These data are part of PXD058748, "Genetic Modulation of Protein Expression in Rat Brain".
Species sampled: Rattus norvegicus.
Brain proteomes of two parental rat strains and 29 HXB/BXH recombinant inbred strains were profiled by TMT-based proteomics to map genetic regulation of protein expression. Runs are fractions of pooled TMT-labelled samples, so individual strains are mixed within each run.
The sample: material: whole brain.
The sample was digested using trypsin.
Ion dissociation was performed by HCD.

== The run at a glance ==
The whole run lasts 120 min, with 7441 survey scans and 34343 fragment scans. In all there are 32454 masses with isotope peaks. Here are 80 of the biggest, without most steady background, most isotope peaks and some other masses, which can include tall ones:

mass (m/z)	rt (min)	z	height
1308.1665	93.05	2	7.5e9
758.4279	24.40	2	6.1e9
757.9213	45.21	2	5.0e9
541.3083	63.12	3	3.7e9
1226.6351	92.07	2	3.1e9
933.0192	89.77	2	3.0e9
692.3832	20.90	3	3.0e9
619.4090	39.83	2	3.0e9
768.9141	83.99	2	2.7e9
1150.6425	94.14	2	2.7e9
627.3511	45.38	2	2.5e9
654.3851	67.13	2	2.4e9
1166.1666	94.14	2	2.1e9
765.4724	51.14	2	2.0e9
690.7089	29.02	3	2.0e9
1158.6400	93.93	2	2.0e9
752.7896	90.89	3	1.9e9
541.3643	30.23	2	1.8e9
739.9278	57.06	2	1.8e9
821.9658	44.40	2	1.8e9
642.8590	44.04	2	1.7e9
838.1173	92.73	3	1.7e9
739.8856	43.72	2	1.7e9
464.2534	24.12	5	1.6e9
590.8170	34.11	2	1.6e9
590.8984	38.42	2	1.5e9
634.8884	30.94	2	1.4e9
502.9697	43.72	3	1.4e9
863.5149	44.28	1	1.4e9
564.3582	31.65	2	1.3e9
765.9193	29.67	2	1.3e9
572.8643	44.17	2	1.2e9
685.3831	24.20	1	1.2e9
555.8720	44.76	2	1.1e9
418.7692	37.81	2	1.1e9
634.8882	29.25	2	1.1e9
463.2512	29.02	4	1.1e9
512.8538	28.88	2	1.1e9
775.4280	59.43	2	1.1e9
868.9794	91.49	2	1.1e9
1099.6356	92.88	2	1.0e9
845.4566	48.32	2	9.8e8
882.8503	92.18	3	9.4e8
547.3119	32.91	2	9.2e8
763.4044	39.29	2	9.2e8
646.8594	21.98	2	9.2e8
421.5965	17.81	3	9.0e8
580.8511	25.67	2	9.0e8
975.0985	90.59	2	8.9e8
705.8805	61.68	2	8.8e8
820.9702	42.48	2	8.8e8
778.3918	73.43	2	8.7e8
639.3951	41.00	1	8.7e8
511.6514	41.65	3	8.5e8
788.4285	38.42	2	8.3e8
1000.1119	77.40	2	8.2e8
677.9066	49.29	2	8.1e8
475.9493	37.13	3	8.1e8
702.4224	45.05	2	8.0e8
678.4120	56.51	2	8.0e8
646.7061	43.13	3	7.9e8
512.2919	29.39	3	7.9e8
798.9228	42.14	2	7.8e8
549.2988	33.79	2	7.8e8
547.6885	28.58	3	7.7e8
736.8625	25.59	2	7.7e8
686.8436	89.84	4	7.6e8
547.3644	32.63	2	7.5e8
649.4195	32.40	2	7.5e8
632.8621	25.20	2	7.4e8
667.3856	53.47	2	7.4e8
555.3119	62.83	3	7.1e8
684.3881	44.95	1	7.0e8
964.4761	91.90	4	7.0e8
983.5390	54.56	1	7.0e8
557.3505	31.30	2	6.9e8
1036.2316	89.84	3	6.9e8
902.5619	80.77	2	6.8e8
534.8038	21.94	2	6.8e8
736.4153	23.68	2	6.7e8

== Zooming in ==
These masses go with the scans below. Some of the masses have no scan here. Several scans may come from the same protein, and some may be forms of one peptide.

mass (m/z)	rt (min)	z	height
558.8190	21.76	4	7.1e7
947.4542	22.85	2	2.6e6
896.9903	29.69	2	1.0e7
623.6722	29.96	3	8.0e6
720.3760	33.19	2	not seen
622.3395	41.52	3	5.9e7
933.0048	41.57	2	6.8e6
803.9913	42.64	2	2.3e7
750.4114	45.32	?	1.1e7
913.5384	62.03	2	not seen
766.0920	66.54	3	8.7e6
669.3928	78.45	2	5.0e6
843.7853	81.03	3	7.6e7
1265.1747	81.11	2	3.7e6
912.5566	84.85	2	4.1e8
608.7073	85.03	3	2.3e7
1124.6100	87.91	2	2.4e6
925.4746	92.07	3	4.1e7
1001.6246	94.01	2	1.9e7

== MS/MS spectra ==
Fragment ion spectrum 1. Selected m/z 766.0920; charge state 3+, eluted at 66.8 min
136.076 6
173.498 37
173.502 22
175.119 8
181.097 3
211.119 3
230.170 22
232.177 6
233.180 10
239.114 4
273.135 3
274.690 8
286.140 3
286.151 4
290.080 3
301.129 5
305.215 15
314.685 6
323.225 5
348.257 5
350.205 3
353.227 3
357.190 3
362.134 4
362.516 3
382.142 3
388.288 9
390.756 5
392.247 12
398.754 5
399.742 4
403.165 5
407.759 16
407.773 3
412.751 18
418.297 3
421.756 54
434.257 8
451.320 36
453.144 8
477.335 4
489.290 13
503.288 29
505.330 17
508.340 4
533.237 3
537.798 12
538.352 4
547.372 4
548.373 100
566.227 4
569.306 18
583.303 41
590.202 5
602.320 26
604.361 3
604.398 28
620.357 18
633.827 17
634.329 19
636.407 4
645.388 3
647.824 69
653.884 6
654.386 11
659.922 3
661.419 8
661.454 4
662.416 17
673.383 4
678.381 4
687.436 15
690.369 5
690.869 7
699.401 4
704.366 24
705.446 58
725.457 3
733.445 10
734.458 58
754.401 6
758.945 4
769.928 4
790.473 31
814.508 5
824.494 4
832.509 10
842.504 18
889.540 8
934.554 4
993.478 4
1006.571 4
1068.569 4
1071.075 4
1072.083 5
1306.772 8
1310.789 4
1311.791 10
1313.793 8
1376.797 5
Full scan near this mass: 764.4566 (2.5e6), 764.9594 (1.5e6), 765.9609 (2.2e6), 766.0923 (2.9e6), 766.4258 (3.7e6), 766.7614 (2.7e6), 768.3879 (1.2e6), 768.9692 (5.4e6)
Explained peaks:
y(1): 451.320
y(2): 548.373
y(2)^2: 274.690
y(3): 662.416
y(4): 733.445
y(5): 790.473
y(6): 889.540
b(1): 392.247
b(2): 505.330
b(3): 604.398
b(4): 705.446
b(5): 842.504
b(5)^2: 421.756
b(6)^2: 503.288
b(7)^2: 583.303
b(8)^2: 647.824
b(9)^2: 704.366
y(3)-17: 645.388
b(4)-18: 687.436
b(5)-18: 824.494
b(5)-18^2: 412.751
a(2): 477.335
a(5): 814.508
int(TH-28): 211.119
int(TH): 239.114
int(HY-28): 273.135
int(C[Carbamidomethyl]E): 290.080
int(HY): 301.129
int(C[Carbamidomethyl]EL): 403.165
int(YC[Carbamidomethyl]E): 453.144
int(YC[Carbamidomethyl]EL): 566.227
int(HYC[Carbamidomethyl]E): 590.202
imm(Y): 136.076
whole tag: 305.215
Peptide: [TMTpro]-SLVTHYC[Carbamidomethyl]ELVGANPK[TMTpro] (confidence 99%)
From: N-terminal kinase-like protein (Scyl1, Q5M9F8)

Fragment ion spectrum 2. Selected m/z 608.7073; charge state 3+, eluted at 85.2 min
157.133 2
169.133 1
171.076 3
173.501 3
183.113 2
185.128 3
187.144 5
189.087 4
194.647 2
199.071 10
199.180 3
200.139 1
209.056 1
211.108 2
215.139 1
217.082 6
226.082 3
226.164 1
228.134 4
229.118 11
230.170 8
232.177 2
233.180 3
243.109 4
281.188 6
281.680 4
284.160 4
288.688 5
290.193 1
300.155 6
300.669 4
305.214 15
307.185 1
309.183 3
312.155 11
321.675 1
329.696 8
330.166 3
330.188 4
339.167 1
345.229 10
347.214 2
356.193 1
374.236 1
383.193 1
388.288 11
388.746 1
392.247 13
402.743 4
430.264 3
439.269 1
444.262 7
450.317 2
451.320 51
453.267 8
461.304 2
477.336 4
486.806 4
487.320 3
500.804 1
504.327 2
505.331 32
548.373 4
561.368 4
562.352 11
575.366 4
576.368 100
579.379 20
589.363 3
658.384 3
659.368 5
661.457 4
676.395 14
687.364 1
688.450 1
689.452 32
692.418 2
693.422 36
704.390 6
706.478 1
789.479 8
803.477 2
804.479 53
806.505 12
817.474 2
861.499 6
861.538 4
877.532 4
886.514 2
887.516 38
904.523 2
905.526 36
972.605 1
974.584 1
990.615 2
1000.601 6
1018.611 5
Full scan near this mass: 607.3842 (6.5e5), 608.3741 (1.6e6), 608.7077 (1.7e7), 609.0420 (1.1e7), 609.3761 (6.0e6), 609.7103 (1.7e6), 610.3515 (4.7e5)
Explained peaks:
y(1): 451.320
y(1)^2: 226.164
y(2): 579.379
y(2)^2: 290.193
y(3): 693.422
y(3)^2: 347.214
y(4): 806.505
b(2): 505.331
b(3): 576.368
b(4): 689.452
b(7): 1018.611
y(2)-18: 561.368
y(2)-17: 562.352
y(2)-17^2: 281.680
y(3)-17: 676.395
y(4)-17: 789.479
b(2)-18: 487.320
b(7)-18: 1000.601
a(2): 477.336
a(3): 548.373
a(4): 661.457
a(7): 990.615
int(AL-28): 157.133
int(AL): 185.128
int(ES-28): 189.087
int(ES-18): 199.071
int(LN-28): 200.139
int(ES): 217.082
int(LN): 228.134
int(NQ): 243.109
int(IES-18): 312.155
int(IES): 330.166
int(LNQ): 356.193
whole tag: 305.214
Peptide: [TMTpro]-VTALIESLNQK[TMTpro] (confidence 99%)
From: DnaJ (Hsp40) homolog, subfamily B, member 12 (Dnajb12, Q5FVC4)

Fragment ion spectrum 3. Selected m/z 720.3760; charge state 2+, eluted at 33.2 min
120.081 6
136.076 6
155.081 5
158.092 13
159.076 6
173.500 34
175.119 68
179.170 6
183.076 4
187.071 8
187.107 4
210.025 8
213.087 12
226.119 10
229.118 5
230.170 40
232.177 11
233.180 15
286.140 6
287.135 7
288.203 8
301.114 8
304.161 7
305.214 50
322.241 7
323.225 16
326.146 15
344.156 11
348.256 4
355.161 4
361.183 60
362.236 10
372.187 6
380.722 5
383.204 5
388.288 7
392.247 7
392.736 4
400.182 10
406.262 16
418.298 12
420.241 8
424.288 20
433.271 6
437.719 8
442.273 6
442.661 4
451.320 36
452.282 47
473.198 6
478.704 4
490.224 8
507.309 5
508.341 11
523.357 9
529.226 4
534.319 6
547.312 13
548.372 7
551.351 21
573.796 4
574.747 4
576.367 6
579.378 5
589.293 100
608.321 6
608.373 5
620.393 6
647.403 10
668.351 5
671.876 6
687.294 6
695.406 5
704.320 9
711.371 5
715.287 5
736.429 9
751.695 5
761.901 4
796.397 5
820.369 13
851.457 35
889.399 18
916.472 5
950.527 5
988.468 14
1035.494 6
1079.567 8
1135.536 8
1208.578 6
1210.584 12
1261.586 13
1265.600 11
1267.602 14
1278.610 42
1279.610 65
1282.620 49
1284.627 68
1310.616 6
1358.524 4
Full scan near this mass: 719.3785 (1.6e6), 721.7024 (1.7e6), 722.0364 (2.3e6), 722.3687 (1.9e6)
Explained peaks:
y(1): 175.119
y(2): 304.161
y(3): 361.183
y(4): 490.224
y(5): 589.293
y(6): 704.320
y(8): 889.399
y(9): 988.468
b(1): 452.282
b(2): 551.351
b(3): 608.373
b(4): 736.429
b(5): 851.457
b(6): 950.527
b(7): 1079.567
y(1)-17: 158.092
y(2)-17: 287.135
y(3)-17: 344.156
y(4)-17: 473.198
y(6)-17: 687.294
a(1): 424.288
a(2): 523.357
precursor-18^2: 711.371
int(VEG): 286.140
int(GQD): 301.114
int(VGQD): 400.182
imm(F): 120.081
whole tag: 305.214
Peptide: [TMTpro]-FVGQDVEGER (confidence 99%)
From: CTP synthase (Ctps1, A0ABK0L143)

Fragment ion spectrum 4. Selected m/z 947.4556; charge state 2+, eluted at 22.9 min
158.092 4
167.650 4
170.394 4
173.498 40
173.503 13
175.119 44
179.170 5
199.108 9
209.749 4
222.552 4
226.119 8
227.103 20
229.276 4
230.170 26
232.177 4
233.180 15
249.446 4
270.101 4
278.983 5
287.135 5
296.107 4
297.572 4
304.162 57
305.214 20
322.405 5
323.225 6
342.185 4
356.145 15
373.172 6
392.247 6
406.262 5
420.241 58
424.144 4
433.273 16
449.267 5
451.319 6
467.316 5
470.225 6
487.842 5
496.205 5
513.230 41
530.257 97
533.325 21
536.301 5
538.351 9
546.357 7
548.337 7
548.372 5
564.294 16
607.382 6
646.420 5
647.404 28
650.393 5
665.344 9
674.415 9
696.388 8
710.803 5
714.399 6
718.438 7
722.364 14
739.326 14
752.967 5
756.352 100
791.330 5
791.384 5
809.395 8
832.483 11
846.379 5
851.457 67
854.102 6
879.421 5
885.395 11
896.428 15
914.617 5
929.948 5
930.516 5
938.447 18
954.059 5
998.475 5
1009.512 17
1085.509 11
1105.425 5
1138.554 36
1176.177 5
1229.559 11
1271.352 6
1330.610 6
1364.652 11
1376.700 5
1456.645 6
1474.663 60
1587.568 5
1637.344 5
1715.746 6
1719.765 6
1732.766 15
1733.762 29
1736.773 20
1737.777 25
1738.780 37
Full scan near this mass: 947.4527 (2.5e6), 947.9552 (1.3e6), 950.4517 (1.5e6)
Explained peaks:
y(1): 175.119
y(2): 304.162
y(4): 530.257
y(6): 756.352
y(7): 885.395
y(8): 998.475
y(9): 1085.509
y(11): 1229.559
y(12): 1330.610
y(14): 1474.663
b(1): 420.241
b(3): 564.294
b(4): 665.344
b(5): 722.364
b(6): 809.395
b(7): 896.428
b(8): 1009.512
b(9): 1138.554
b(11): 1364.652
y(1)-17: 158.092
y(2)-17: 287.135
y(4)-17: 513.230
y(6)-17: 739.326
y(14)-18: 1456.645
b(6)-18: 791.384
a(1): 392.247
a(2): 449.267
a(3): 536.301
precursor-18^2: 938.447
int(EP-28): 199.108
int(EP): 227.103
int(EPE): 356.145
whole tag: 305.214
Peptide: [TMTpro]-DGSTGSSLEPEPEER (confidence 99%)
From: Rho GTPase-activating protein 39 (Arhgap39, A6HSD4)

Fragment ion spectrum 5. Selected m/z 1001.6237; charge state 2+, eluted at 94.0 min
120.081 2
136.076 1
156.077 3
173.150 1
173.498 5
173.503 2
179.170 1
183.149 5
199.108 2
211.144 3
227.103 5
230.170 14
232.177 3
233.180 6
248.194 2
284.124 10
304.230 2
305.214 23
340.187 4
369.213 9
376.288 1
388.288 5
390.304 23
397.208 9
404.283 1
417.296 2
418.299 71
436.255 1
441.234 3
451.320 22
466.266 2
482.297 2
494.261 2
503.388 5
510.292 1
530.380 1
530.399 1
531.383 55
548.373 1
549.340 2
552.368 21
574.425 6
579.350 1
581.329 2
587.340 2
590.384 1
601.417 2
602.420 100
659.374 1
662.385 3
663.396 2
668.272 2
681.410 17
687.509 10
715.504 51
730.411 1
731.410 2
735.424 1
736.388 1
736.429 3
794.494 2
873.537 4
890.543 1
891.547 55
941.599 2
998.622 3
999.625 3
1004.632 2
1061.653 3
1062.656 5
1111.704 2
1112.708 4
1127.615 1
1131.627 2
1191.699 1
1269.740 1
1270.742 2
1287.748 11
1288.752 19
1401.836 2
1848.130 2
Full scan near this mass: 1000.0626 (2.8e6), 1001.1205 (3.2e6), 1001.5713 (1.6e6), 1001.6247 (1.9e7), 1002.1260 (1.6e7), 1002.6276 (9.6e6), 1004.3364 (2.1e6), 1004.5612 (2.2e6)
Explained peaks:
y(1): 451.320
y(2): 552.368
y(3): 681.410
y(4): 794.494
y(5): 891.547
y(6): 1004.632
y(7): 1061.653
y(9): 1287.748
b(1): 418.299
b(2): 531.383
b(3): 602.420
b(4): 715.504
b(6): 941.599
b(7): 998.622
b(8): 1111.704
y(3)-18: 663.396
y(5)-18: 873.537
y(8)-17^2: 587.340
y(9)-18: 1269.740
a(1): 390.304
a(2): 503.388
a(3): 574.425
a(4): 687.509
int(IP-28): 183.149
int(PE-28): 199.108
int(IP): 211.144
int(PE): 227.103
int(PEG): 284.124
int(IPE): 340.187
int(IPEG): 397.208
int(PIET): 441.234
int(PEGIP): 494.261
whole tag: 305.214
b(7) isotope: 999.625
y(9)-18 isotope: 1270.742
Peptide: [TMTpro]-LIAIPEGIPIETK[TMTpro] (confidence 99%)
From: Leucine rich repeat and Ig domain containing 2 (Lingo2, M0R752)

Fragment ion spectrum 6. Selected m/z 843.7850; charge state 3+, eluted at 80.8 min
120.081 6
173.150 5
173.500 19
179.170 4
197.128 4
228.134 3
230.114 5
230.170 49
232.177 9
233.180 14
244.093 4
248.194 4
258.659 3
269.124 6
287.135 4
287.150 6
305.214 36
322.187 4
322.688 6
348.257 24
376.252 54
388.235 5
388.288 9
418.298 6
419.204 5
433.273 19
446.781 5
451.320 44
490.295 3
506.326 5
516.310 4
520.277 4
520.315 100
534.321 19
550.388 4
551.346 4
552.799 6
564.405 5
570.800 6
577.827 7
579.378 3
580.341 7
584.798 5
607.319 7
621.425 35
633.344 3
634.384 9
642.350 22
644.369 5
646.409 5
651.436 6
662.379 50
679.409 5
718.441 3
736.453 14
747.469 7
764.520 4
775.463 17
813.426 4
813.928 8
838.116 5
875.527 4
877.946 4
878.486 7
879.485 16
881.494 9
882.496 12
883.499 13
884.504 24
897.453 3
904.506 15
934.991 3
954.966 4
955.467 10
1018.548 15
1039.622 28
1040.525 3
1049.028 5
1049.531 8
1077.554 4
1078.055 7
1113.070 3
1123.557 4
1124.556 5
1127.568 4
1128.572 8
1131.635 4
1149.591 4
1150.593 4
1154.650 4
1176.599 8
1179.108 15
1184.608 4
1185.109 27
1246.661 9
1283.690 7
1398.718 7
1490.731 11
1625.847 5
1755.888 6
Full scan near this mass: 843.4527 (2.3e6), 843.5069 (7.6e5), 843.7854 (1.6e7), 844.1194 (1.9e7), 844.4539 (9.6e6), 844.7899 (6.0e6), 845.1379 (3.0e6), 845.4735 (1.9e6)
Explained peaks:
y(1): 451.320
y(2): 564.405
y(3): 621.425
y(4): 736.453
y(5)^2: 446.781
y(6): 1039.622
y(6)^2: 520.315
y(7): 1154.650
y(7)^2: 577.827
y(8): 1283.690
y(8)^2: 642.350
y(9): 1398.718
y(11): 1625.847
y(11)^2: 813.426
y(12)^2: 877.946
y(16)^2: 1077.554
b(1): 376.252
b(2): 433.273
b(3): 534.321
b(4): 662.379
b(5): 775.463
b(6): 904.506
b(7): 1018.548
b(8): 1131.635
b(9): 1246.661
b(11): 1490.731
b(13)^2: 897.453
b(14)^2: 954.966
y(4)-18: 718.441
y(5)-17: 875.527
y(8)-18^2: 633.344
y(15)-17^2: 1040.525
b(3)-18: 516.310
b(4)-18: 644.369
a(1): 348.257
a(3): 506.326
a(4): 634.384
a(5): 747.469
precursor-17^3: 838.116
int(NI): 228.134
int(TQ): 230.114
int(EN): 244.093
int(GTQ-18): 269.124
int(GTQ): 287.135
int(DFR): 419.204
imm(F): 120.081
whole tag: 305.214
y(16)^2 isotope: 1078.055
Peptide: [TMTpro]-AGTQIENIDEDFRDGLK[TMTpro] (confidence 99%)
From: Alpha-actinin-4 (Actn4, Q9QXQ0)

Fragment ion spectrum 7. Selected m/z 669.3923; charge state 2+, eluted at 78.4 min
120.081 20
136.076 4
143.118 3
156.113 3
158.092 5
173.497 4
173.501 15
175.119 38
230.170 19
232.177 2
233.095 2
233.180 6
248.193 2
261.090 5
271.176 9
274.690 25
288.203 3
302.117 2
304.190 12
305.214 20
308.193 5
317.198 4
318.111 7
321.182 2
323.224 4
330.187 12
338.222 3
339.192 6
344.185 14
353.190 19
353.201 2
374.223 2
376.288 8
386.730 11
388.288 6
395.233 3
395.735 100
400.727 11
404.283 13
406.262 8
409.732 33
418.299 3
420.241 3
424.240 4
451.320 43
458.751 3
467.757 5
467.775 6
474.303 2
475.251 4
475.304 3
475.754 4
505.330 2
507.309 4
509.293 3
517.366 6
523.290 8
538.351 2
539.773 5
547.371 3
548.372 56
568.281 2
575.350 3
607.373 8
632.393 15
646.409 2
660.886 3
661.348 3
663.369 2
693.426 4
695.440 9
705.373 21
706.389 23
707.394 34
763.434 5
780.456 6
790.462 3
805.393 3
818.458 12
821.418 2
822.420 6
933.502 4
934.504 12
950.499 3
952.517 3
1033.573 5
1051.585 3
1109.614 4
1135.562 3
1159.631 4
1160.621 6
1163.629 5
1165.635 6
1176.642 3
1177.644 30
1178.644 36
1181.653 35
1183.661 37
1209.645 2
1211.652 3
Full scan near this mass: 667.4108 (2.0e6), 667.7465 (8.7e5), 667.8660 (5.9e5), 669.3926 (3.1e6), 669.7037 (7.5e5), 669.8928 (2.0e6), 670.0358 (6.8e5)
Explained peaks:
y(1): 175.119
y(2): 288.203
y(4): 474.303
y(5): 575.350
y(6): 706.389
y(7): 821.418
y(8): 934.504
y(8)^2: 467.757
b(1): 404.283
b(2): 517.366
b(3): 632.393
b(4): 763.434
y(1)-17: 158.092
y(2)-17: 271.176
y(8)-18^2: 458.751
b(6)-18: 933.502
a(1): 376.288
whole tag: 305.214
Peptide: [TMTpro]-VLDMTSVIR (confidence 99%)
From: Kininogen-1 (Kng1, P08934)

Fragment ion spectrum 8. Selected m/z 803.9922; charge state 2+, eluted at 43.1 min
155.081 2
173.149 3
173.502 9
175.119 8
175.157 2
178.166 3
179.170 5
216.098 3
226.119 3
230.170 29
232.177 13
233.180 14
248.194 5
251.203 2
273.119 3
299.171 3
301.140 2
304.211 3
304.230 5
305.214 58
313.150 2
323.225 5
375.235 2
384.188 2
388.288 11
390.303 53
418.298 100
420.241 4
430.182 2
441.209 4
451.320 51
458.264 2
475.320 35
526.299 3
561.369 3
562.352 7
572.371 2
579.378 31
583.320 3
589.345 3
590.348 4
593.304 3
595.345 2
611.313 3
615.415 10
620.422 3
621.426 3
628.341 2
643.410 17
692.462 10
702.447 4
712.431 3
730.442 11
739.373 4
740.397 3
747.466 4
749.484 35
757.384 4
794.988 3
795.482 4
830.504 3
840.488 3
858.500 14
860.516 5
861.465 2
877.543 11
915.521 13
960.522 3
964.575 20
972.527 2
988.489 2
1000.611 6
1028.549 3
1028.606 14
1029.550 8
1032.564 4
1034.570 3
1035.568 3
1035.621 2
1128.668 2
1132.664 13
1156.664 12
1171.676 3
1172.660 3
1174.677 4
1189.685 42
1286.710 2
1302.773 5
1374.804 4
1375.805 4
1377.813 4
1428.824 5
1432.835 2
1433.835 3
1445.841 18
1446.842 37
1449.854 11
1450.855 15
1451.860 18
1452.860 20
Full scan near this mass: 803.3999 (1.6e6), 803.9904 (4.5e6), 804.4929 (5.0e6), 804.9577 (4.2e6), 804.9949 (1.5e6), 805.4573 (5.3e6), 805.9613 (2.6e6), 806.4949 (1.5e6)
Explained peaks:
y(1): 451.320
y(2): 579.378
y(3): 692.462
y(4): 749.484
y(5): 877.543
y(6): 964.575
y(7): 1035.621
y(8): 1132.664
y(9): 1189.685
y(9)^2: 595.345
b(1): 418.298
b(2): 475.320
b(3): 572.371
b(4): 643.410
b(5): 730.442
b(6): 858.500
b(7): 915.521
b(8): 1028.606
b(9): 1156.664
y(2)-18: 561.369
y(2)-17: 562.352
y(5)-17: 860.516
y(9)-18: 1171.676
y(9)-17: 1172.660
b(5)-18: 712.431
b(6)-18: 840.488
a(1): 390.303
a(4): 615.415
a(5): 702.447
a(6): 830.504
a(8): 1000.611
a(9): 1128.668
precursor-18^2: 794.988
precursor-17^2: 795.482
int(GP): 155.081
int(SQ): 216.098
int(GPA): 226.119
int(SQG): 273.119
int(QGL): 299.171
int(GPAS): 313.150
int(PASQ): 384.188
int(PASQG): 441.209
whole tag: 305.214
Peptide: [TMTpro]-IGPASQGLQK[TMTpro] (confidence 99%)
From: Carbonic anhydrase 2 (Ca2, P27139)

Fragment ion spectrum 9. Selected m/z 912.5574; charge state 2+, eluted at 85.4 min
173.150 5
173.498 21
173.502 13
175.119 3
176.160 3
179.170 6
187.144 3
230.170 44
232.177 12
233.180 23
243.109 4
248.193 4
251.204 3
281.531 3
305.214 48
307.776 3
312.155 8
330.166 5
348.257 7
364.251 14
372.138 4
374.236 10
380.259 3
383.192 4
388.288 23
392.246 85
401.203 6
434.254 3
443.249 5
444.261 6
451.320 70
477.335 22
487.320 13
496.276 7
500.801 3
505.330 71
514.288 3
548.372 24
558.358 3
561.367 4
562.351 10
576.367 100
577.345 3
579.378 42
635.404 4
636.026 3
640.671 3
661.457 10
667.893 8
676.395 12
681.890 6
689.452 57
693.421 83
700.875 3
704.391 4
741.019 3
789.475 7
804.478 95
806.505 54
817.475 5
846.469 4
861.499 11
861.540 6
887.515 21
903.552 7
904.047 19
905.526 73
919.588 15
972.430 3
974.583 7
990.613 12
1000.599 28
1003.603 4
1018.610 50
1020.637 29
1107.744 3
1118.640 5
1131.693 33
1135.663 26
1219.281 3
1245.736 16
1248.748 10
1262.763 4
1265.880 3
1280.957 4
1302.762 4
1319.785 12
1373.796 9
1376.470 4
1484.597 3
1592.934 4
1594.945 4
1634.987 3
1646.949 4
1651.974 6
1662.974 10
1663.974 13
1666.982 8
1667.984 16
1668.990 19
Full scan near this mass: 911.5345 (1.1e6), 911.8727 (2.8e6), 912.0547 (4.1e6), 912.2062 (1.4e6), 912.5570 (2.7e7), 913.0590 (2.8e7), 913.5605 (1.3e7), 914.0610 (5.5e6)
The same neutral mass as scan 2, at another charge and at about the same time. Shared peaks include that scan's b(2), b(3), b(4), b(7), y(1), y(2), y(3) and y(4).
Explained peaks:
y(1): 451.320
y(2): 579.378
y(3): 693.421
y(4): 806.505
y(7): 1135.663
y(8): 1248.748
y(9): 1319.785
b(2): 505.330
b(3): 576.367
b(4): 689.452
b(7): 1018.610
b(8): 1131.693
b(9): 1245.736
b(10): 1373.796
y(2)-18: 561.367
y(2)-17: 562.351
y(3)-17: 676.395
y(4)-17: 789.475
y(7)-17: 1118.640
y(9)-17: 1302.762
b(2)-18: 487.320
b(3)-18: 558.358
b(7)-18: 1000.599
a(2): 477.335
a(3): 548.372
a(4): 661.457
a(7): 990.613
precursor-18^2: 903.552
precursor-17^2: 904.047
int(NQ): 243.109
int(IES-18): 312.155
int(IES): 330.166
int(LIES): 443.249
whole tag: 305.214
Peptide: [TMTpro]-VTALIESLNQK[TMTpro] (confidence 98%)
From: DnaJ (Hsp40) homolog, subfamily B, member 12 (Dnajb12, Q5FVC4)

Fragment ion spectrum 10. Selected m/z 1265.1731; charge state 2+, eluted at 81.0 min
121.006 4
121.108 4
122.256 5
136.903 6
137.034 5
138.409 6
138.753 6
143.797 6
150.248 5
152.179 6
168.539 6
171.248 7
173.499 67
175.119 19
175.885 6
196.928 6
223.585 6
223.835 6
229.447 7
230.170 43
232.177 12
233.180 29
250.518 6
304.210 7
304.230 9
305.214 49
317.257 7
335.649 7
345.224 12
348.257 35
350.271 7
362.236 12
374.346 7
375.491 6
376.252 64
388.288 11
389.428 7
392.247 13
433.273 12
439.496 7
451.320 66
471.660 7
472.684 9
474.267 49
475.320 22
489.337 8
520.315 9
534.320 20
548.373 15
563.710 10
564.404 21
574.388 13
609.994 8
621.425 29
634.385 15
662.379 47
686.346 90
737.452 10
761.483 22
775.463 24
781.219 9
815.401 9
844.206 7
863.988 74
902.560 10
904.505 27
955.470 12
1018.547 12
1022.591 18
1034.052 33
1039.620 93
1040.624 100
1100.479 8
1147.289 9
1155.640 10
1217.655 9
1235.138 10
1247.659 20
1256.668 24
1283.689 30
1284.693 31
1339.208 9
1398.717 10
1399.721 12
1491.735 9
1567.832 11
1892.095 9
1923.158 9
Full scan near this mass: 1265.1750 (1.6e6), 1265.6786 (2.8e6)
Same neutral mass as scan 6, in a different charge state and at about the same time. Recurring here: that scan's b(6), b(7), y(1), y(2), y(3), y(6), y(8) and y(9).
Explained peaks:
y(1): 451.320
y(2): 564.404
y(3): 621.425
y(6): 1039.620
y(8): 1283.689
y(9): 1398.717
b(1): 376.252
b(2): 433.273
b(3): 534.320
b(4): 662.379
b(5): 775.463
b(6): 904.505
b(7): 1018.547
y(6)-17: 1022.591
a(1): 348.257
a(4): 634.385
precursor-17^2: 1256.668
whole tag: 305.214
y(6) isotope: 1040.624
y(8) isotope: 1284.693
y(9) isotope: 1399.721
Peptide: [TMTpro]-AGTQIENIDEDFRDGLK[TMTpro] (confidence 99%)
From: Alpha-actinin-4 (Actn4, Q9QXQ0)

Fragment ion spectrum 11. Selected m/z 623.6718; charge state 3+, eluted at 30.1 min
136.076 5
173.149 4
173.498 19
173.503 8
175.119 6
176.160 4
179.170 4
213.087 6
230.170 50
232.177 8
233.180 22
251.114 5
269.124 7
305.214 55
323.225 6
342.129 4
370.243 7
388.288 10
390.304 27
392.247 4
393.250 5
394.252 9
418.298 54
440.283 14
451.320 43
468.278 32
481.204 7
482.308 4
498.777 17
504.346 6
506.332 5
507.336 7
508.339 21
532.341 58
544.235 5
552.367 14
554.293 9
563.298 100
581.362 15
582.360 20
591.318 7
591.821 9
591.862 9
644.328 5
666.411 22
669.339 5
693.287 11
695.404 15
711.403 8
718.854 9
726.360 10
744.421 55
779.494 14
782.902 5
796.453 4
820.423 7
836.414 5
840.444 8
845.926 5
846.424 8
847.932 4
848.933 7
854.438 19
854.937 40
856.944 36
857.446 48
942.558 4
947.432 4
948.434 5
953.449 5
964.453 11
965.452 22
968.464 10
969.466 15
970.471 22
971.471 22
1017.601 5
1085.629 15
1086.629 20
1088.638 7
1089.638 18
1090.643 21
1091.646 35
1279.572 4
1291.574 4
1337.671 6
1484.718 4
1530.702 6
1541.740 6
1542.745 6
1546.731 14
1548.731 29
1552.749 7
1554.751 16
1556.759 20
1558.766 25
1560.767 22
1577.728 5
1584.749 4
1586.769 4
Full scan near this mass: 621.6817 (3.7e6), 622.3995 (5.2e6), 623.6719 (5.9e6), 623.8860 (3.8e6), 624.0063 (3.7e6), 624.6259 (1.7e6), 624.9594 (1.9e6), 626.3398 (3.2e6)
Explained peaks:
y(1): 451.320
y(2): 582.360
y(3): 711.403
y(4): 840.444
y(5)^2: 498.777
y(6)^2: 563.298
y(8): 1337.671
y(8)^2: 669.339
y(9)^2: 726.360
b(1): 418.298
b(2): 532.341
b(4): 744.421
b(8)^2: 644.328
y(6)-18^2: 554.293
a(1): 390.304
a(2): 504.346
int(PDE): 342.129
int(EREE): 544.235
whole tag: 305.214
Peptide: [TMTpro]-INPDEREEMK[TMTpro] (confidence 99%)
From: Glutamate--cysteine ligase regulatory subunit (Gclm, P48508)

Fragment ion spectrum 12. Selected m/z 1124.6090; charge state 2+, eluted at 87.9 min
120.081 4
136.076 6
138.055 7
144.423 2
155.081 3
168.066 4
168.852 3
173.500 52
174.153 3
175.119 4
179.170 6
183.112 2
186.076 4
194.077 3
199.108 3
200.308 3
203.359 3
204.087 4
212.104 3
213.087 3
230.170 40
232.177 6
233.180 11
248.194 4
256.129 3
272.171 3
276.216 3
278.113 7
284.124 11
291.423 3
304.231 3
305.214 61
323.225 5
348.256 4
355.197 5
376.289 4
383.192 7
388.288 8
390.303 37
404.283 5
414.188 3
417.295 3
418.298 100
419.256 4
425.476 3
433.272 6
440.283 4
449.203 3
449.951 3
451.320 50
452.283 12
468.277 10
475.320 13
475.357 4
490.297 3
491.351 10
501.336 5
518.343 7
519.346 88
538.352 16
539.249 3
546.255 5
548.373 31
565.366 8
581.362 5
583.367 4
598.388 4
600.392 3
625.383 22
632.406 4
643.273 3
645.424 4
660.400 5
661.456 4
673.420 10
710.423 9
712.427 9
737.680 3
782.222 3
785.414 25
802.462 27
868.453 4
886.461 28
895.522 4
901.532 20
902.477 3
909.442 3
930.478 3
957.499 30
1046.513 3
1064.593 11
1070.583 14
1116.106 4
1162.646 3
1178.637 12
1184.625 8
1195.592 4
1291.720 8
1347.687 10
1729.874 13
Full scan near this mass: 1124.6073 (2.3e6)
Explained peaks:
y(1): 451.320
y(2): 538.352
y(3): 625.383
y(4): 785.414
y(5): 886.461
y(6): 957.499
y(7): 1070.583
y(8): 1184.625
y(9): 1347.687
y(13): 1729.874
b(1): 418.298
b(2): 519.346
b(4): 673.420
b(5): 802.462
b(6): 901.532
b(7): 1064.593
b(8): 1178.637
b(9): 1291.720
y(5)-18: 868.453
b(2)-18: 501.336
b(3)-18: 598.388
a(1): 390.303
a(2): 491.351
a(4): 645.424
precursor-17^2: 1116.106
int(PG): 155.081
int(TP): 199.108
int(TPG): 256.129
int(YN): 278.113
int(PGE): 284.124
int(PGEV): 383.192
int(GEVY): 449.203
int(PGEVY): 546.255
imm(Y): 136.076
whole tag: 305.214
Peptide: [TMTpro]-LTPGEVYNLATC[Carbamidomethyl]SSK[TMTpro] (confidence 99%)
From: Neuronal pentraxin-1 (Nptx1, P47971)

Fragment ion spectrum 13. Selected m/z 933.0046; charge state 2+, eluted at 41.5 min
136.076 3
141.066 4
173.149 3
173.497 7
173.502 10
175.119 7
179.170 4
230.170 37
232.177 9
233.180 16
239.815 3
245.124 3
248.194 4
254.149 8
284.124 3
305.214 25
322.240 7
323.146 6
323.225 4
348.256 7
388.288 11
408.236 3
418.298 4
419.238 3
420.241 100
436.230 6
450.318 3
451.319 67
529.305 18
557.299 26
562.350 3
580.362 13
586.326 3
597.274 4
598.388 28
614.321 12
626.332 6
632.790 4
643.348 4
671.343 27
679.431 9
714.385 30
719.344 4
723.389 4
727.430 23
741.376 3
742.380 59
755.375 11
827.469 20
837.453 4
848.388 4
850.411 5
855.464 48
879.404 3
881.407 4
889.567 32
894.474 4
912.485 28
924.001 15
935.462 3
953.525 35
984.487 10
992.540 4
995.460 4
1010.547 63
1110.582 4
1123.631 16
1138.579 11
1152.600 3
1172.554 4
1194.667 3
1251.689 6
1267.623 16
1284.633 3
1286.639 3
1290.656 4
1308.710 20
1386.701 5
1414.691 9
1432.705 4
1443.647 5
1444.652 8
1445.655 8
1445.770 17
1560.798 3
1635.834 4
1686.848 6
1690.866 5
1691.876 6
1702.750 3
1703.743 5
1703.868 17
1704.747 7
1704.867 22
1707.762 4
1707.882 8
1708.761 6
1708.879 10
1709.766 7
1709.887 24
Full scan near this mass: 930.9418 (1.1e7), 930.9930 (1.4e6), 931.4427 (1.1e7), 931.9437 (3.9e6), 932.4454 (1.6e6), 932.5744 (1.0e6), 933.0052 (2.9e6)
Explained peaks:
y(1): 451.319
y(2): 598.388
y(3): 727.430
y(5): 953.525
y(6): 1010.547
y(7): 1123.631
y(8): 1194.667
y(9): 1251.689
y(10): 1308.710
y(11): 1445.770
y(11)^2: 723.389
b(1): 420.241
b(2): 557.299
b(3): 614.321
b(4): 671.343
b(5): 742.380
b(6): 855.464
b(7): 912.485
b(9): 1138.579
b(10): 1267.623
b(11): 1414.691
y(6)-18: 992.540
y(11)-18^2: 714.385
b(6)-18: 837.453
b(7)-18: 894.474
a(2): 529.305
a(3): 586.326
a(4): 643.348
a(6): 827.469
a(9): 1110.582
a(11): 1386.701
precursor-18^2: 924.001
int(GPE): 284.124
int(HGGA): 323.146
whole tag: 305.214
Peptide: [TMTpro]-DHGGALGPEEFK[TMTpro] (confidence 99%)
From: Alpha-actinin-4 (Actn4, Q9QXQ0)

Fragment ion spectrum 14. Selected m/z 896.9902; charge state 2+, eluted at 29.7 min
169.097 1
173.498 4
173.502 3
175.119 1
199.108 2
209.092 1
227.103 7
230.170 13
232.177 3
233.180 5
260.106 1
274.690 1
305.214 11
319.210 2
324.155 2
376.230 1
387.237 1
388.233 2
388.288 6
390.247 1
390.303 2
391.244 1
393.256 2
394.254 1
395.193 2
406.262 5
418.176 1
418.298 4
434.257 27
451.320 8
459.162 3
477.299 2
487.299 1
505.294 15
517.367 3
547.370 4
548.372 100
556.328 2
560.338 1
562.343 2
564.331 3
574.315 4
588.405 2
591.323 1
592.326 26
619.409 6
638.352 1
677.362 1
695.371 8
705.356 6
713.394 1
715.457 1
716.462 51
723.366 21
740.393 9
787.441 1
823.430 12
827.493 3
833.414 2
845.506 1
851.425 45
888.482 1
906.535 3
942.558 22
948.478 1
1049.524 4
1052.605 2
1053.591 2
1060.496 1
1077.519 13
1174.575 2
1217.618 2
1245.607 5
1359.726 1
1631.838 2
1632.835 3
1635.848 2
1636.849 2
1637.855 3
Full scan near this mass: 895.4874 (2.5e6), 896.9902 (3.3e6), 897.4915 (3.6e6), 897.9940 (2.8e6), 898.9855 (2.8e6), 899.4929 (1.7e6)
Explained peaks:
y(1): 451.320
y(2): 548.372
y(3): 619.409
y(4): 716.462
y(5): 845.506
y(6): 942.558
y(10): 1359.726
b(1): 434.257
b(2): 505.294
b(3): 592.326
b(4): 723.366
b(5): 851.425
b(6): 948.478
b(7): 1077.519
b(8): 1174.575
b(9): 1245.607
y(5)-18: 827.493
y(7)-18: 1052.605
y(7)-17: 1053.591
b(3)-18: 574.315
b(4)-18: 705.356
b(5)-18: 833.414
b(7)-17: 1060.496
a(1): 406.262
a(2): 477.299
a(3): 564.331
a(4): 695.371
a(5): 823.430
a(7): 1049.524
a(9): 1217.618
precursor-17^2: 888.482
int(PA): 169.097
int(PE-28): 199.108
int(PE-18): 209.092
int(PE): 227.103
int(MQ): 260.106
int(PEP): 324.155
int(PEPA): 395.193
int(ASMQ): 418.176
whole tag: 305.214
Peptide: [TMTpro]-EASMQPEPAPK[TMTpro] (confidence 99%)
From: Inter-alpha-trypsin inhibitor heavy chain 5 (Itih5, M0RAR2)

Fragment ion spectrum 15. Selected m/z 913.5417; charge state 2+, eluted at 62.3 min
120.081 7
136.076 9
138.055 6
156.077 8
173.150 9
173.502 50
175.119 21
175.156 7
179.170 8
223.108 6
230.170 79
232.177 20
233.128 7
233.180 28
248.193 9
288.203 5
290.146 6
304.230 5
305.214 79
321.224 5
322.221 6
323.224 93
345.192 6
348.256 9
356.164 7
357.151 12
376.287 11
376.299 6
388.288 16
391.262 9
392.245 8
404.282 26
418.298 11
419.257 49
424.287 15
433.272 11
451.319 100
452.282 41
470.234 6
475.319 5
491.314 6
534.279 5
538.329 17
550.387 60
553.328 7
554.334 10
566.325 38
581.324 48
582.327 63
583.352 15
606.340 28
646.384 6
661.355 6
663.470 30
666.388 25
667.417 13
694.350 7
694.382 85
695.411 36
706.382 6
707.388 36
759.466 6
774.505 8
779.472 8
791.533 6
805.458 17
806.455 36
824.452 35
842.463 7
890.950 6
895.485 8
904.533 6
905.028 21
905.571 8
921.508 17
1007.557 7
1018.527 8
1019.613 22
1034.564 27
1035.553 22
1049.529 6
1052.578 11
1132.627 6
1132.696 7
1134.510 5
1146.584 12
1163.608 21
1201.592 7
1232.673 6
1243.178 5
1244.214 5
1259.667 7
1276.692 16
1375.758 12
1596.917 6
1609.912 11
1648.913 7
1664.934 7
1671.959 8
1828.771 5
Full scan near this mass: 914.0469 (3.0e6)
Explained peaks:
y(1): 451.319
y(2): 550.387
y(3): 663.470
y(4): 791.533
y(5): 905.571
y(6): 1019.613
y(7): 1132.696
b(1): 419.257
b(2): 566.325
b(3): 694.382
b(5): 921.508
b(6): 1035.553
b(7): 1163.608
b(8): 1276.692
b(9): 1375.758
y(4)-17: 774.505
b(6)-17: 1018.527
b(7)-17: 1146.584
b(8)-17: 1259.667
a(1): 391.262
a(2): 538.329
a(3): 666.388
a(6): 1007.557
precursor-18^2: 904.533
precursor-17^2: 905.028
int(NNQ): 357.151
int(QINN): 470.234
imm(F): 120.081
whole tag: 305.214
Peptide: [TMTpro]-NFQINNQIVK[TMTpro] (confidence 99%)
From: Palmitoyltransferase (Zdhhc9, Q2TGJ9)

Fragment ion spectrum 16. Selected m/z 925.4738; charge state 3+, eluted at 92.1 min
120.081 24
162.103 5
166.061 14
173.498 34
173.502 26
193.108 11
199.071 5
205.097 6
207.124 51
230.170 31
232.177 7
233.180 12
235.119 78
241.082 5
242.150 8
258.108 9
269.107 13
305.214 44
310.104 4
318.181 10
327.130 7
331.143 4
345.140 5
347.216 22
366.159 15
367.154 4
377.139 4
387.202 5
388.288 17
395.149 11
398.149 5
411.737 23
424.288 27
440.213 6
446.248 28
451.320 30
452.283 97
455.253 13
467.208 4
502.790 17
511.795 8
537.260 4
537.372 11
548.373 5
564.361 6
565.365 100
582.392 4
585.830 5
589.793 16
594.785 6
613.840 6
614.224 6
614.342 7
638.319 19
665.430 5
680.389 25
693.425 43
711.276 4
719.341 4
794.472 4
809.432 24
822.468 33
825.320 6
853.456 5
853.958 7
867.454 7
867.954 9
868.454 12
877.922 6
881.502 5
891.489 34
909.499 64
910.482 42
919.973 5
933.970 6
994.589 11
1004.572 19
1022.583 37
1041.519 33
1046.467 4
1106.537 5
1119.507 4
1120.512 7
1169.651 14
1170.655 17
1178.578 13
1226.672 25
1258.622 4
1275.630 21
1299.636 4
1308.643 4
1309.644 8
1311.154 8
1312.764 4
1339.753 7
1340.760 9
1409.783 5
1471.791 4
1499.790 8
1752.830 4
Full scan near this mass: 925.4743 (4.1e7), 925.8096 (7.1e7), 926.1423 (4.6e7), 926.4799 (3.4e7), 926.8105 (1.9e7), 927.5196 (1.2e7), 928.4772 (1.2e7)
Explained peaks:
y(1): 451.320
y(3): 680.389
y(4): 809.432
y(5): 910.482
y(6): 1041.519
y(7): 1178.578
y(7)^2: 589.793
y(8): 1275.630
y(8)^2: 638.319
y(12): 1752.830
b(1): 452.283
b(2): 565.365
b(3): 693.425
b(4): 822.468
b(5): 909.499
b(6): 1022.583
b(7): 1169.651
b(8): 1226.672
b(9): 1339.753
b(10): 1499.790
b(12)^2: 867.454
b(5)-18: 891.489
b(6)-18: 1004.572
a(1): 424.288
a(2): 537.372
a(3): 665.430
a(4): 794.472
a(5): 881.502
a(6): 994.589
a(10): 1471.791
int(FG): 205.097
int(PH-28): 207.124
int(PH): 235.119
int(IQ): 242.150
int(QE): 258.108
int(HM): 269.107
int(IFG): 318.181
int(QES-18): 327.130
int(GLC[Carbamidomethyl]): 331.143
int(QES): 345.140
int(PHM): 366.159
int(C[Carbamidomethyl]PH): 395.149
int(PHMT): 467.208
int(PHMTED): 711.276
imm(F): 120.081
whole tag: 305.214
b(12)^2 isotope: 867.954
b(12)^2 2nd isotope: 868.454
b(7) isotope: 1170.655
b(9) isotope: 1340.760
Peptide: [TMTpro]-FIQESIFGLC[Carbamidomethyl]PHMTEDNK[TMTpro] (confidence 99%)
From: Protein disulfide-isomerase A3 (Pdia3, P11598)

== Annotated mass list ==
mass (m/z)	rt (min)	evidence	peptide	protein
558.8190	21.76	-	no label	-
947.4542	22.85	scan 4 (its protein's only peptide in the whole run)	[TMTpro]-DGSTGSSLEPEPEER	Arhgap39 (rests on one peptide)
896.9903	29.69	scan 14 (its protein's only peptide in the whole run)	[TMTpro]-EASMQPEPAPK[TMTpro]	Itih5 (rests on one peptide)
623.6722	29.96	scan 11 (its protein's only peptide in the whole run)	[TMTpro]-INPDEREEMK[TMTpro]	Gclm (rests on one peptide)
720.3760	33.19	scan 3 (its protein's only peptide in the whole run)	[TMTpro]-FVGQDVEGER	Ctps1 (rests on one peptide)
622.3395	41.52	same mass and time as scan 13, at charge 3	[TMTpro]-DHGGALGPEEFK[TMTpro]	Actn4
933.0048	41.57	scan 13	[TMTpro]-DHGGALGPEEFK[TMTpro]	Actn4
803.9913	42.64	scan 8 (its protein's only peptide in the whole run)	[TMTpro]-IGPASQGLQK[TMTpro]	Ca2 (rests on one peptide)
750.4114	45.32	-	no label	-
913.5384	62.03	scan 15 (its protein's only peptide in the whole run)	[TMTpro]-NFQINNQIVK[TMTpro]	Zdhhc9 (rests on one peptide)
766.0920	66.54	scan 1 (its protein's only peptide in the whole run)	[TMTpro]-SLVTHYC[Carbamidomethyl]ELVGANPK[TMTpro]	Scyl1 (rests on one peptide)
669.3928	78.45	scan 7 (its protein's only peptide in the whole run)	[TMTpro]-VLDMTSVIR	Kng1 (rests on one peptide)
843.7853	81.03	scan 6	[TMTpro]-AGTQIENIDEDFRDGLK[TMTpro]	Actn4
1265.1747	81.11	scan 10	[TMTpro]-AGTQIENIDEDFRDGLK[TMTpro]	Actn4
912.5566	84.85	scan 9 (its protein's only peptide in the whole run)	[TMTpro]-VTALIESLNQK[TMTpro]	Dnajb12 (rests on one peptide)
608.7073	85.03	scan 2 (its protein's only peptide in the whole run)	[TMTpro]-VTALIESLNQK[TMTpro]	Dnajb12 (rests on one peptide)
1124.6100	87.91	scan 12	[TMTpro]-LTPGEVYNLATC[Carbamidomethyl]SSK[TMTpro]	Nptx1
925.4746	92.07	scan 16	[TMTpro]-FIQESIFGLC[Carbamidomethyl]PHMTEDNK[TMTpro]	Pdia3
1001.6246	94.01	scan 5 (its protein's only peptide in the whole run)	[TMTpro]-LIAIPEGIPIETK[TMTpro]	Lingo2 (rests on one peptide)

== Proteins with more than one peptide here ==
- Scans 6, 10 and 13: 2 peptides of Alpha-actinin-4 (Actn4, Q9QXQ0). These scans cover residues 67-83 and 780-791 of its 911 residues.